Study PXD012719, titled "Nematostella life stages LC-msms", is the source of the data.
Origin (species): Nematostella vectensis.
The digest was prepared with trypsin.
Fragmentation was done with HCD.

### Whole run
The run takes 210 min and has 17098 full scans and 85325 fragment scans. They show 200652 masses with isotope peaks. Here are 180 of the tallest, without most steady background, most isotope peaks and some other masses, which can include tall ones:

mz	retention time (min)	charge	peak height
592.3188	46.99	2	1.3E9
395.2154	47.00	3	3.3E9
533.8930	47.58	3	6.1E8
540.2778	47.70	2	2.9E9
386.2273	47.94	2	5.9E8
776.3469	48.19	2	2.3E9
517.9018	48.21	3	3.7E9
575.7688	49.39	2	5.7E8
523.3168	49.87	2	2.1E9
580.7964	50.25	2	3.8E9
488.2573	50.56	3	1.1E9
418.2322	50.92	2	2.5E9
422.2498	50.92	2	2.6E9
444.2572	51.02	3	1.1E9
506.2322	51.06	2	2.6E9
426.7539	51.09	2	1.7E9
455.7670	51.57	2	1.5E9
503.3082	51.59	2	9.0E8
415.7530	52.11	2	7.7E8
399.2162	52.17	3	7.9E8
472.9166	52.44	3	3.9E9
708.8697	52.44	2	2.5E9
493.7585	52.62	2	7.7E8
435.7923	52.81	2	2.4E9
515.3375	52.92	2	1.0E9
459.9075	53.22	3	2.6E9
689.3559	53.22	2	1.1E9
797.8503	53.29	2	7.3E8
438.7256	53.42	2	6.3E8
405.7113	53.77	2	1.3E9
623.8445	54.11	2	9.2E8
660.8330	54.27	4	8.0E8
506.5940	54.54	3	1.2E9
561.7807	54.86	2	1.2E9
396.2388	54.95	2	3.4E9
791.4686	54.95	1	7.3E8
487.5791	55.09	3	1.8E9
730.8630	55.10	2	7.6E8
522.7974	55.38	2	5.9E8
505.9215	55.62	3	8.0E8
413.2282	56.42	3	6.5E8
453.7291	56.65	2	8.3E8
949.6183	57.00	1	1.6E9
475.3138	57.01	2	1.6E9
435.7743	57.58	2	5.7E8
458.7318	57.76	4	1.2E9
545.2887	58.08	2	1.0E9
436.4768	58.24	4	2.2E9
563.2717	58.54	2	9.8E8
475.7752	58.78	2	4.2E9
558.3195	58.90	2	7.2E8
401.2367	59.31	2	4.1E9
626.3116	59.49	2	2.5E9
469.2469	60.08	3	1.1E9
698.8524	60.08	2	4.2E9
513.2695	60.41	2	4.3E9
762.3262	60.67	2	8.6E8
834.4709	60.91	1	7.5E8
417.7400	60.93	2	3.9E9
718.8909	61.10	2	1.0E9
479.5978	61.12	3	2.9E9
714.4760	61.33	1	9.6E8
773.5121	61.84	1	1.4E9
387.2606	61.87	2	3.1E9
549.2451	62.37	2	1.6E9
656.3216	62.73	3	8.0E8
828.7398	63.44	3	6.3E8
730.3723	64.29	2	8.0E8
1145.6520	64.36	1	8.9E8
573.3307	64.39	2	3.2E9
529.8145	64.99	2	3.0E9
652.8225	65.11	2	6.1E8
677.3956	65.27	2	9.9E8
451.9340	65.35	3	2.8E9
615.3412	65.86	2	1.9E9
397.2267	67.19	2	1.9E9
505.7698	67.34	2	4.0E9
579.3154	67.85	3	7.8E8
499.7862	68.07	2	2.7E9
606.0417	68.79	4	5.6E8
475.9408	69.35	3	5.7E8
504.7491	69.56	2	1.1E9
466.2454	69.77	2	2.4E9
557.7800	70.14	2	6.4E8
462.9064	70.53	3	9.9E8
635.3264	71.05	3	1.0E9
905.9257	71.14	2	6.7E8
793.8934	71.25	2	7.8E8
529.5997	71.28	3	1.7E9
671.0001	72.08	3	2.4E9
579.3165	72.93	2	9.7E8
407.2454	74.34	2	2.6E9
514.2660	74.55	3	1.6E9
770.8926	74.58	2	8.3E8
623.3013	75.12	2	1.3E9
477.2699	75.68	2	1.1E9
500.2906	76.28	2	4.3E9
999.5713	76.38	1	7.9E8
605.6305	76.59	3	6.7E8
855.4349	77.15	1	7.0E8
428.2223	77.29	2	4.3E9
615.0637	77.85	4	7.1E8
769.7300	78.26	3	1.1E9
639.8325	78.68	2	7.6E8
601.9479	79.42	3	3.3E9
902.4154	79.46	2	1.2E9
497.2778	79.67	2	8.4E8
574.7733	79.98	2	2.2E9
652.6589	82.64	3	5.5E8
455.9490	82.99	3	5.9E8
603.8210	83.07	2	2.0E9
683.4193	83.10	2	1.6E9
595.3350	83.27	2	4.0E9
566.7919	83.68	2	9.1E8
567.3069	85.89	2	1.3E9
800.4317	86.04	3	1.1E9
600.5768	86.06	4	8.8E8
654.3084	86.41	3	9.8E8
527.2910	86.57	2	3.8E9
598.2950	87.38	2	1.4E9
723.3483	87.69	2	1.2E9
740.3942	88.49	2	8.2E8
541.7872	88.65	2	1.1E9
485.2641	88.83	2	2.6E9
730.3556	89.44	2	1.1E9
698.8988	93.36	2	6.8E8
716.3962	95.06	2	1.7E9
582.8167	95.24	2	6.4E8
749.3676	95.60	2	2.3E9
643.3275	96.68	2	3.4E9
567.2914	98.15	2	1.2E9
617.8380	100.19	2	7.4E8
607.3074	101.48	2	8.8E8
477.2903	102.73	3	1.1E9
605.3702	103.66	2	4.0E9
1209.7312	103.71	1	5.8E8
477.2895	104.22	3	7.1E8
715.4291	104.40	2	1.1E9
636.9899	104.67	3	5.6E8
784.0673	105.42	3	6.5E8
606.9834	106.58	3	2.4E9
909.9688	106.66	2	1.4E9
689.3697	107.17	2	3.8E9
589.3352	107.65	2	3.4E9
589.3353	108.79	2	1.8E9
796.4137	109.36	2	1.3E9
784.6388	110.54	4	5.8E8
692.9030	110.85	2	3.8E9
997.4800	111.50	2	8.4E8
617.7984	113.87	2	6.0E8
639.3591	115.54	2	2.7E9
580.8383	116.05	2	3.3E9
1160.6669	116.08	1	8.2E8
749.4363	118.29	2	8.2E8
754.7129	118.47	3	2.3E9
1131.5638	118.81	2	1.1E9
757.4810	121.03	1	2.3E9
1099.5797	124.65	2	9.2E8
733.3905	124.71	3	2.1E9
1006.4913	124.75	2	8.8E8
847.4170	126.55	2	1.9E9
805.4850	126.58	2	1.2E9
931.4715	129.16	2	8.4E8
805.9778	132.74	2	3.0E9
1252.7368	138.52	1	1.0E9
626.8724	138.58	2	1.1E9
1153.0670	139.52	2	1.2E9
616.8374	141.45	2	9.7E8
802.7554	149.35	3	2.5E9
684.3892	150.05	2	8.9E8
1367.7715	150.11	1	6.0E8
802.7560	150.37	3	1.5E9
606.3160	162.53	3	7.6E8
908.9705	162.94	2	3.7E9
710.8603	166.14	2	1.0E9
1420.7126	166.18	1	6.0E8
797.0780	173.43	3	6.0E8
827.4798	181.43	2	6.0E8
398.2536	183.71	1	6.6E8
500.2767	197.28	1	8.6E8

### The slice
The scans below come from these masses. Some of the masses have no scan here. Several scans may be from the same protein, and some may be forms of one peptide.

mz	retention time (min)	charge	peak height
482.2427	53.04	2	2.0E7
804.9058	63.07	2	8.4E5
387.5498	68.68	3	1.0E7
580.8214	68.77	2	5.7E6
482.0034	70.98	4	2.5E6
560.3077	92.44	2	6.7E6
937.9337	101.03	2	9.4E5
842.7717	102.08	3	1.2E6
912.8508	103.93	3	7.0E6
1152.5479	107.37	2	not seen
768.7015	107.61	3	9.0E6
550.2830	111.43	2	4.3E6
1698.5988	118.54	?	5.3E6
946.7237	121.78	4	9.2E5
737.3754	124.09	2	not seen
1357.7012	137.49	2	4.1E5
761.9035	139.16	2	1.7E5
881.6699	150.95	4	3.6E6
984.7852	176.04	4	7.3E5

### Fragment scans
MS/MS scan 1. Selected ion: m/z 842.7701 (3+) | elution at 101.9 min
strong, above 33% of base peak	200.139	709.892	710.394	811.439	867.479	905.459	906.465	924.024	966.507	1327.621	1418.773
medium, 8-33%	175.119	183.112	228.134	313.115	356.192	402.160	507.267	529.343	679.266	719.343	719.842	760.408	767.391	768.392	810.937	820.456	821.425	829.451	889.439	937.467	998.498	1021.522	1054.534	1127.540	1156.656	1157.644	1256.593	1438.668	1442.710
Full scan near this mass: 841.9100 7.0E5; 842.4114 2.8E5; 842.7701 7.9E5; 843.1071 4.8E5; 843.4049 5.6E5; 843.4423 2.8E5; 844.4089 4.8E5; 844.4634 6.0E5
Annotation: 829.451 y8; 966.507 y9 +H; 1418.773 y13; 709.892 y13++; 760.408 y14++ +T; 810.937 y15++ +T; 867.479 y16++ +I; 924.024 y17++ +I; 402.160 b4; 679.266 b6 +NY; 200.139 y2-H2O; 313.115 b3-H2O; 710.394 y13++ M+1; 811.439 y15++ M+1
Putative peptide: DSQANYIITTPELIHQVNQAAAK via the M+1 peak (confidence 90%)

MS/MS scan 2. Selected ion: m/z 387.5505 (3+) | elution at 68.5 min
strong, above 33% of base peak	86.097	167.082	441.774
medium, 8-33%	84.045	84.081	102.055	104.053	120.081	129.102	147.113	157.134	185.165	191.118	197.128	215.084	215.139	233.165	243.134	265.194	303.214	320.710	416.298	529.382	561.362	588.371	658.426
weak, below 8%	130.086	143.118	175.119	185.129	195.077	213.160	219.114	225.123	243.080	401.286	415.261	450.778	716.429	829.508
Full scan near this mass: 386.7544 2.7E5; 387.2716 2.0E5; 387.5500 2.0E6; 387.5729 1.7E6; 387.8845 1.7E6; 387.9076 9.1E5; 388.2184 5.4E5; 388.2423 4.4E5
Annotation: 147.113 y1 +K; 303.214 y2 +R; 416.298 y3 +I; 529.382 y4 +L; 265.194 y4++; 658.426 y5 +E; 450.778 y7++ +EL; 129.102 y1-H2O; 130.086 y1-NH3; 320.710 y5-H2O++; 441.774 y7-H2O++; 243.080 b2-H2O; 102.055 a1; 215.139 internal-EL-CO; 225.123 internal-EL-H2O; 243.134 internal-EL; 84.045 immonium E-H2O; 84.081 immonium K-NH3; 86.097 immonium L/I; 104.053 immonium M
Putative peptide: EMELELIRK (confidence 99%)

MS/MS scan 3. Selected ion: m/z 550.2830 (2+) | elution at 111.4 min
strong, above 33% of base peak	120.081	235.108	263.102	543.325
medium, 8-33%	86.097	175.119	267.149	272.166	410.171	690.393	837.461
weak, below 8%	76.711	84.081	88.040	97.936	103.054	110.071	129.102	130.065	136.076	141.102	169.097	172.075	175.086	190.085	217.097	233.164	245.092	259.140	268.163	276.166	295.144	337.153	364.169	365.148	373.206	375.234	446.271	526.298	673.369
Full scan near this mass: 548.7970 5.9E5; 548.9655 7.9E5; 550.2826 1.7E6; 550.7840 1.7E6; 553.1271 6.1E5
Annotation: 175.119 y1 +R; 276.166 y2 +T; 375.234 y3 +V; 446.271 y4 +A; 543.325 y5 +P; 272.166 y5++; 690.393 y6 +F; 837.461 y7 +F; 263.102 b2 +DF; 410.171 b3 +F; 259.140 y2-NH3; 526.298 y5-NH3; 673.369 y6-NH3; 245.092 b2-H2O; 88.040 a1; 235.108 a2; 141.102 internal-PA-CO; 169.097 internal-PA; 267.149 internal-FF-CO; 268.163 internal-PAV; 295.144 internal-FF; 120.081 immonium F
Putative peptide: DFFFPAVTR (confidence 99%)

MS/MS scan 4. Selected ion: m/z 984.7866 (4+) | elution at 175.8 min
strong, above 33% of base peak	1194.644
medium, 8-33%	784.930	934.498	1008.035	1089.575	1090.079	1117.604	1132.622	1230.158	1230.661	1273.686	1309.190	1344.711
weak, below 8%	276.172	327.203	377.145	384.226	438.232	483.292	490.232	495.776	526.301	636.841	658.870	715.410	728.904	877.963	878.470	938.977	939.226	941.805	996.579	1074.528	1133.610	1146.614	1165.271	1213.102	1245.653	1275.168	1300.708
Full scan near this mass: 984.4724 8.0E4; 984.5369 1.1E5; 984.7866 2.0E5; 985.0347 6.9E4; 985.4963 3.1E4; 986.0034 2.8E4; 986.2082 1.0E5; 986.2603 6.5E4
Annotation: 784.930 y13++; 877.963 y15++ +AD; 934.498 y16++ +I; 1008.035 y17++ +F; 1089.575 y18++ +Y; 1194.644 y20++ +PI; 1230.158 y21++ +A; 1273.686 y22++ +S; 1309.190 y23++ +A; 1344.711 y24++ +A; 276.172 b2 +FK; 495.776 b8++; 1132.622 b10 +AA; 658.870 b12++ +LA; 526.301 y5-NH3; 728.904 b14-H2O++; 1230.661 b23-H2O++; 327.203 internal-NVI; 384.226 internal-IQAA; 878.470 y15++ M+1; 1090.079 y18++ M+1
Putative peptide: FKYPNVIQAALAASAPIYFIADLSIRDFFFPAVTR via the M+3 peak (confidence 90%)

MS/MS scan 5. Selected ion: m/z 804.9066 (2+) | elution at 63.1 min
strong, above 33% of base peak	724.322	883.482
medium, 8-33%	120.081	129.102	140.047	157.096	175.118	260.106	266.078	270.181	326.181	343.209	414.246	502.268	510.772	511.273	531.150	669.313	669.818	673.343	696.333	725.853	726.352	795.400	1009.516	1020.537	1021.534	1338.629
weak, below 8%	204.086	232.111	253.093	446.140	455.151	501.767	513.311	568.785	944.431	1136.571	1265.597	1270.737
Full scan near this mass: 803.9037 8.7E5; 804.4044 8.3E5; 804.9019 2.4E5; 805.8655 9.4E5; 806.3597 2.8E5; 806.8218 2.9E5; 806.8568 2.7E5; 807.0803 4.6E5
Annotation: 175.118 y1 +R; 343.209 y3 +PA; 414.246 y4 +A; 513.311 y5 +V; 673.343 y6 +C[+57.0215]; 883.482 y8 +PL; 1020.537 y9 +H; 510.772 y9++; 669.313 y12++ +SDD; 725.853 y13++ +I; 157.096 b2 +GV; 270.181 b3 +I; 724.322 b7; 326.181 y3-NH3; 129.102 a2; 696.333 a7; 232.111 internal-C[+57.0215]V-CO; 253.093 internal-DH; 260.106 internal-C[+57.0215]V; 455.151 internal-SDDH; 511.273 y9++ M+1; 669.818 y12++ M+1; 726.352 y13++ M+1; 1021.534 y9 M+1
Putative peptide: GVISDDHPLC[+57.0215]VAPAR via the M+2 peak (confidence 99%)

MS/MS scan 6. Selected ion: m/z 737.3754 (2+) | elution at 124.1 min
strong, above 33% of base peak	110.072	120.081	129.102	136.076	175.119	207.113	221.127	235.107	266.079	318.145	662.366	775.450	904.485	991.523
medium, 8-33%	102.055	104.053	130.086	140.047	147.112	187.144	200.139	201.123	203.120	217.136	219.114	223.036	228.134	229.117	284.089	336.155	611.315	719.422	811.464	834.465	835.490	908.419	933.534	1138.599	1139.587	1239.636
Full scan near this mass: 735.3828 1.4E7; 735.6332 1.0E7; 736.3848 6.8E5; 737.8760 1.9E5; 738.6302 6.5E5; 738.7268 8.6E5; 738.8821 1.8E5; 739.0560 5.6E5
Annotation: 175.119 y1 +R; 662.366 y5; 775.450 y6 +L; 904.485 y7 +E; 991.523 y8 +S; 1138.599 y9 +F; 1239.636 y10 +T; 235.107 b2 +SF; 336.155 b3 +T; 611.315 y10-H2O++; 318.145 b3-H2O; 207.113 a2; 102.055 immonium E; 120.081 immonium F
Putative peptide: SFTFSELC[+57.0215]TLIR (confidence 99%)

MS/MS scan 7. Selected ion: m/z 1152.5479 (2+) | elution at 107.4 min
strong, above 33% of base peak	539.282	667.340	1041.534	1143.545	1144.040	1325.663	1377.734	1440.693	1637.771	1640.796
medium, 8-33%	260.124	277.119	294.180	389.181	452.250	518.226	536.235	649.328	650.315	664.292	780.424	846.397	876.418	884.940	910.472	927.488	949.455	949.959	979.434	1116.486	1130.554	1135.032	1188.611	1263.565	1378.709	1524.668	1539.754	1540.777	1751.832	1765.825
Annotation: 294.180 y2 +FK; 452.250 y4 +GT; 539.282 y5 +S; 667.340 y6 +Q; 780.424 y7 +I; 927.488 y8 +F; 1041.534 y9 +N; 1188.611 y10 +F; 1325.663 y11 +H; 1440.693 y12 +D; 1539.754 y13 +V; 1640.796 y14 +T; 884.940 y15++ +Q; 949.455 y16++ +E; 260.124 b3 +TGT; 536.235 b5 +FE; 664.292 b6 +Q; 979.434 b9 +TVD; 1116.486 b10 +H; 1263.565 b11 +F; 1524.668 b13 +NF; 1637.771 b14 +I; 1765.825 b15 +Q; 649.328 y6-H2O; 650.315 y6-NH3; 910.472 y8-NH3; 1751.832 y15-NH3; 876.418 y15-NH3++; 389.181 b4-H2O; 518.226 b5-H2O; 846.397 b8-H2O; 1143.545 precursor-H2O++; 1144.040 precursor-NH3++; 277.119 internal-FE; 949.959 y16++ M+1
Putative peptide: TGTFEQTVDHFNFIQSGTFK (confidence 99%)

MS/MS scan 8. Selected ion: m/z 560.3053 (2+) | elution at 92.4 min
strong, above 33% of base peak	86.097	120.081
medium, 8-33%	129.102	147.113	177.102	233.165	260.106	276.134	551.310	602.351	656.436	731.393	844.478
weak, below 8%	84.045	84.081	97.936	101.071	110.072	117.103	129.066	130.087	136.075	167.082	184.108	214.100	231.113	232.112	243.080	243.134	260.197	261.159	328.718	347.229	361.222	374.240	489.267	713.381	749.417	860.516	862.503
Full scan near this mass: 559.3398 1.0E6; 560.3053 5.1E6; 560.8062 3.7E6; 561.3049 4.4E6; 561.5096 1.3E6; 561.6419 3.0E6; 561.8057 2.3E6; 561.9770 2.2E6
Annotation: 147.113 y1 +K; 260.197 y2 +L; 374.240 y3 +N; 489.267 y4 +D; 602.351 y5 +L; 731.393 y6 +E; 844.478 y7 +I; 129.066 b2 +AG; 276.134 b3 +F; 129.102 y1-H2O; 130.087 y1-NH3; 713.381 y6-H2O; 101.071 a2; 233.165 internal-FI-CO; 243.134 internal-IE; 261.159 internal-FI; 84.045 immonium E-H2O; 84.081 immonium K-NH3; 86.097 immonium L/I; 120.081 immonium F
Putative peptide: AGFIELDNLK (confidence 99%)

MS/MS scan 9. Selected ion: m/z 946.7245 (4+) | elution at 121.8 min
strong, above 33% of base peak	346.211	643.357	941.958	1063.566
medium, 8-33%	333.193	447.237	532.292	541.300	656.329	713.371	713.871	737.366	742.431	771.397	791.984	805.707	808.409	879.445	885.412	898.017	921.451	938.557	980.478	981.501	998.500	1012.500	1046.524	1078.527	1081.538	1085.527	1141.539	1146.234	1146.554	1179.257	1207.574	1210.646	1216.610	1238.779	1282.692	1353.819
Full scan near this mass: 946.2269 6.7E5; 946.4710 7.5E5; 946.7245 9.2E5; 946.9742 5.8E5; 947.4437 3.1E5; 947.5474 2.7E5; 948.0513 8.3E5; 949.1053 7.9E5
Annotation: 333.193 y2 +WK; 447.237 y3 +N; 643.357 y5 +PV; 742.431 y6 +V; 1063.566 y9 +PSH; 532.292 y9++; 1210.646 y10 +F; 713.371 y13++ +GSA; 885.412 y16++ +NDD; 941.958 y17++ +L; 998.500 y18++ +I; 1012.500 y27+++; 346.211 b3 +VFV; 1046.524 y9-NH3; 713.871 y13++ M+1
Putative peptide: VFVLADTPGHQTLYDQILNDDGSAFPSHVPVNWK via the M+3 peak (confidence 85%); alternatively anything else (confidence 15%)

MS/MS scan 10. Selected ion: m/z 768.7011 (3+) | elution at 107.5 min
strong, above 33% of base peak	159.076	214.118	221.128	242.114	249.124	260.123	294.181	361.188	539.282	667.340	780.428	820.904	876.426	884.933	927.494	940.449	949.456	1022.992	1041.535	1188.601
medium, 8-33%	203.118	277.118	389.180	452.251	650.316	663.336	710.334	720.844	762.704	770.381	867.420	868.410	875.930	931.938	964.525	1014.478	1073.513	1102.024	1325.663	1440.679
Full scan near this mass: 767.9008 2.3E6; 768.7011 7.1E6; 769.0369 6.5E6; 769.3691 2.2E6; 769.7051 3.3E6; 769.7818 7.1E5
The same neutral mass as scan 7, in a different charge state and at about the same time. Shared peaks include scan 7's y7, y8, y9, y10, y11, y12, y15++ and y16++.
Annotation: 294.181 y2 +FK; 452.251 y4 +GT; 539.282 y5 +S; 667.340 y6 +Q; 780.428 y7 +I; 927.494 y8 +F; 1041.535 y9 +N; 1188.601 y10 +F; 1325.663 y11 +H; 663.336 y11++; 1440.679 y12 +D; 720.844 y12++; 770.381 y13++ +V; 820.904 y14++ +T; 884.933 y15++ +Q; 949.456 y16++ +E; 1022.992 y17++ +F; 1073.513 y18++ +T; 1102.024 y19++ +G; 159.076 b2 +TG; 260.123 b3 +T; 650.316 y6-NH3; 875.930 y15-H2O++; 876.426 y15-NH3++; 940.449 y16-H2O++; 1014.478 y17-NH3++; 242.114 b3-H2O; 389.180 b4-H2O; 762.704 precursor-H2O+++; 221.128 internal-TF-CO; 249.124 internal-TF; 277.118 internal-FE
Putative peptide: TGTFEQTVDHFNFIQSGTFK (confidence 99%)

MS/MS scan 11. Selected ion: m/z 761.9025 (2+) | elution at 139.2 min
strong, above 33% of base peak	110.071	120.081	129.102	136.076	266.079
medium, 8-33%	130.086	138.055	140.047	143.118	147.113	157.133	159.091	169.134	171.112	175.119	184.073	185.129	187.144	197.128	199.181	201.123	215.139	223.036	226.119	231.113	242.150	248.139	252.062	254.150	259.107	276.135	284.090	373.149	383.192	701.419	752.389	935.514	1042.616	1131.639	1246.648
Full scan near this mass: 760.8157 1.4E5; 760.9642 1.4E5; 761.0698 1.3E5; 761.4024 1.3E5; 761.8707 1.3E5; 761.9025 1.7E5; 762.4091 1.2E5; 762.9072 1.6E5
Annotation: 147.113 y1 +K; 701.419 y6; 935.514 y8 +SF; 1131.639 y10 +PV; 276.135 b2 +QF; 129.102 y1-H2O; 130.086 y1-NH3; 259.107 b2-NH3; 373.149 b3-H2O; 248.139 a2; 752.389 precursor-H2O++; 120.081 immonium F
Putative peptide: QFDPVSFLEAIQK via the M+1 peak (confidence 90%)

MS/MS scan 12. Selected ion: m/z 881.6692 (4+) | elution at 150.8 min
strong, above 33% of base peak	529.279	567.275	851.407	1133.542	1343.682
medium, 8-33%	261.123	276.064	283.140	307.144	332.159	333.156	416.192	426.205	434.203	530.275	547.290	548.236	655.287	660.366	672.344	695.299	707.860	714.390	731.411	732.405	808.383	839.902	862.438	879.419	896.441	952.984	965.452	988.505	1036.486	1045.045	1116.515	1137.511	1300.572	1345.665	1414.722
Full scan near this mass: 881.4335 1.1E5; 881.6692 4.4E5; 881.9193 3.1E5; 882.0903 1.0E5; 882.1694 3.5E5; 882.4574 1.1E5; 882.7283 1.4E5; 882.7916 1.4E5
Annotation: 307.144 y2 +C[+57.0215]K; 655.287 y5 +NYA; 851.407 y7 +PV; 426.205 y7++; 965.452 y8 +N; 1036.486 y9 +A; 1133.542 y10 +P; 567.275 y10++; 1343.682 y12 +PL; 672.344 y12++; 1414.722 y13 +A; 707.860 y13++; 333.156 b3 +NAF; 434.203 b4 +T; 547.290 b5 +I; 660.366 b6 +I; 731.411 b7 +A; 862.438 b8 +M; 1137.511 b10 +C[+57.0215]D; 1300.572 b11 +Y; 1116.515 y10-NH3; 416.192 b4-H2O; 529.279 b5-H2O; 714.390 b7-NH3; 261.123 internal-YP; 276.064 internal-C[+57.0215]D; 283.140 internal-PAN; 332.159 internal-PYA; 548.236 internal-PYATD
Putative peptide: NAFTIIAMC[+57.0215]DYPYATDFLAPLPANPVNYAC[+57.0215]K via the M+2 peak (confidence 99%)

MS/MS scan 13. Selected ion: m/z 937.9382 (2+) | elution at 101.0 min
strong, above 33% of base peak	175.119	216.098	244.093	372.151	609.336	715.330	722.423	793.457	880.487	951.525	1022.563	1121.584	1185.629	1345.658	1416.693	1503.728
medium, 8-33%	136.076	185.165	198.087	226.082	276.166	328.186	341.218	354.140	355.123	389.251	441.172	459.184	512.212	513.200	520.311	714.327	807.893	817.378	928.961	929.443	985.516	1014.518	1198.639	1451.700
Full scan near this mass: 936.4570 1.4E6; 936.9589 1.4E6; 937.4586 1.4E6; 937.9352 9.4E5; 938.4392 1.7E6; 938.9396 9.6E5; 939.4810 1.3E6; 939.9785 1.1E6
Annotation: 175.119 y1 +R; 276.166 y2 +T; 389.251 y3 +L; 609.336 y5 +GY; 722.423 y6 +I; 793.457 y7 +A; 880.487 y8 +S; 951.525 y9 +A; 1022.563 y10 +A; 1185.629 y11 +Y; 1345.658 y12 +C[+57.0215]; 1416.693 y13 +A; 1503.728 y14 +S; 244.093 b2 +NE; 372.151 b3 +Q; 459.184 b4 +S; 226.082 b2-H2O; 354.140 b3-H2O; 355.123 b3-NH3; 441.172 b4-H2O; 512.212 b5-H2O; 513.200 b5-NH3; 216.098 a2; 136.076 immonium Y
Putative peptide: NEQSAC[+57.0215]YAASAIGYLTR (confidence 99%)

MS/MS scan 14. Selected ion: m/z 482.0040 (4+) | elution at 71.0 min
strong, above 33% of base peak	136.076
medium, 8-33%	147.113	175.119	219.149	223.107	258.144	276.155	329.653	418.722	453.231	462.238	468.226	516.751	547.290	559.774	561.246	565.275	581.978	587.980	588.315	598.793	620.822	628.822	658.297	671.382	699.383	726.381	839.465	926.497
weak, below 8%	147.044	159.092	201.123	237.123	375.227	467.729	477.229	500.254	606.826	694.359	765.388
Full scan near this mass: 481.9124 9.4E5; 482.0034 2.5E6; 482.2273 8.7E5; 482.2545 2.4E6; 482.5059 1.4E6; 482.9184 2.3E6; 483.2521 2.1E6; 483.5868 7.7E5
Annotation: 147.113 y1 +K; 276.155 y2 +E; 375.227 y3 +V; 726.381 y6 +GFF; 839.465 y7 +I; 926.497 y8 +S; 587.980 y16+++; 500.254 b9++; 628.822 b12++ +SIG; 258.144 y2-H2O; 223.107 a2; 201.123 internal-SI; 136.076 immonium Y; 588.315 y16+++ M+1
Putative peptide: YSARPSSIHSIGFFVEK (confidence 99%)

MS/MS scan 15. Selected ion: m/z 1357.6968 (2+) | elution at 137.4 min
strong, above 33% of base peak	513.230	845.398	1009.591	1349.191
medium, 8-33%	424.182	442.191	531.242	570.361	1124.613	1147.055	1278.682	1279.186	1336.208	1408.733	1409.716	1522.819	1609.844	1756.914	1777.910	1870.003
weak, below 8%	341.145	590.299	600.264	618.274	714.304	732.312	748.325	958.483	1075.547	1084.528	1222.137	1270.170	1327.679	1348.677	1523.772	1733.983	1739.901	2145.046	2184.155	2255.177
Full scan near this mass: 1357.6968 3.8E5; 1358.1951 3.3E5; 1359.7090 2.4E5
Annotation: 570.361 y6; 1009.591 y9 +PWR; 1124.613 y10 +D; 1522.819 y14; 1609.844 y15 +S; 1756.914 y16 +F; 1870.003 y17 +I; 2184.155 y20 +SNI; 2255.177 y21 +A; 1222.137 y23++ +ST; 1278.682 y24++ +I; 531.242 b5; 618.274 b6 +S; 732.312 b7 +N; 845.398 b8 +I; 958.483 b9 +I; 2145.046 b19; 1739.901 y16-NH3; 1270.170 y24-NH3++; 341.145 b3-H2O; 442.191 b4-H2O; 513.230 b5-H2O; 600.264 b6-H2O; 714.304 b7-H2O; 1348.677 precursor-H2O++; 1349.191 precursor-NH3++; 1279.186 y24++ M+1
Putative peptide: [+43.0058]-DISTASNIIFSNGNLDPWRPGGVLK (confidence 90%)

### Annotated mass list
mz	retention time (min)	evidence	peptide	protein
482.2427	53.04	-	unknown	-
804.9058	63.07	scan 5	GVISDDHPLC[+57.0215]VAPAR via the M+2 peak	2-hydroxyacyl-CoA lyase 1 (A7SFE8)
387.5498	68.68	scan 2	EMELELIRK	Dipeptidyl peptidase 2 (A7RK54)
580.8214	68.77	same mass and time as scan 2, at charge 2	EMELELIRK	Dipeptidyl peptidase 2 (A7RK54)
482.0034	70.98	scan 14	YSARPSSIHSIGFFVEK	2-hydroxyacyl-CoA lyase 1 (A7SFE8)
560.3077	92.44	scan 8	AGFIELDNLK	Dipeptidyl peptidase 2 (A7RK54)
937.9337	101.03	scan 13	NEQSAC[+57.0215]YAASAIGYLTR	2-hydroxyacyl-CoA lyase 1 (A7SFE8)
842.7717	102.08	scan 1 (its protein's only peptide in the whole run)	DSQANYIITTPELIHQVNQAAAK via the M+1 peak	Luciferin 4-monooxygenase (A7RPW4) (rests on one peptide)
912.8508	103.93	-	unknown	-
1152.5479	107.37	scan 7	TGTFEQTVDHFNFIQSGTFK	Dipeptidyl peptidase 2 (A7RK54)
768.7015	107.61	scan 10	TGTFEQTVDHFNFIQSGTFK	Dipeptidyl peptidase 2 (A7RK54)
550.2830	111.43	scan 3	DFFFPAVTR	Dipeptidyl peptidase 2 (A7RK54)
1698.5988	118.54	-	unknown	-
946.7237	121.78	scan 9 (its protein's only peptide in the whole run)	VFVLADTPGHQTLYDQILNDDGSAFPSHVPVNWK via the M+3 peak	Luciferin 4-monooxygenase (A7RPW4) (rests on one peptide)
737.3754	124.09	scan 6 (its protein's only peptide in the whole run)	SFTFSELC[+57.0215]TLIR	Luciferin 4-monooxygenase (A7RPW4) (rests on one peptide)
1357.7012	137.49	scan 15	[+43.0058]-DISTASNIIFSNGNLDPWRPGGVLK	Dipeptidyl peptidase 2 (A7RK54)
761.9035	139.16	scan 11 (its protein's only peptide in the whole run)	QFDPVSFLEAIQK via the M+1 peak	Luciferin 4-monooxygenase (A7RPW4) (rests on one peptide)
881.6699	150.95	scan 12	NAFTIIAMC[+57.0215]DYPYATDFLAPLPANPVNYAC[+57.0215]K via the M+2 peak	Dipeptidyl peptidase 2 (A7RK54)
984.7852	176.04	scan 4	FKYPNVIQAALAASAPIYFIADLSIRDFFFPAVTR via the M+3 peak	Dipeptidyl peptidase 2 (A7RK54)

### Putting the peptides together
- Scans 1, 6, 9 and 11: 4 peptides of Luciferin 4-monooxygenase (NEMVEDRAFT_v1g180632, A7RPW4). These scans cover residues 45-56, 115-137, 144-177 and 260-272 of its 542 residues.
- Scans 2, 3, 4, 7, 8, 10, 12 and 15: 7 peptides of Dipeptidyl peptidase 2 (NEMVEDRAFT_v1g84126, A7RK54). These scans cover residues 5-24, 142-176, 191-200, 235-265, 375-399 and 435-443 of its 446 residues.
- Scans 5, 13 and 14: 3 peptides of 2-hydroxyacyl-CoA lyase 1 (NEMVEDRAFT_v1g170004, A7SFE8). These scans cover residues 54-70, 132-148 and 247-261 of its 580 residues.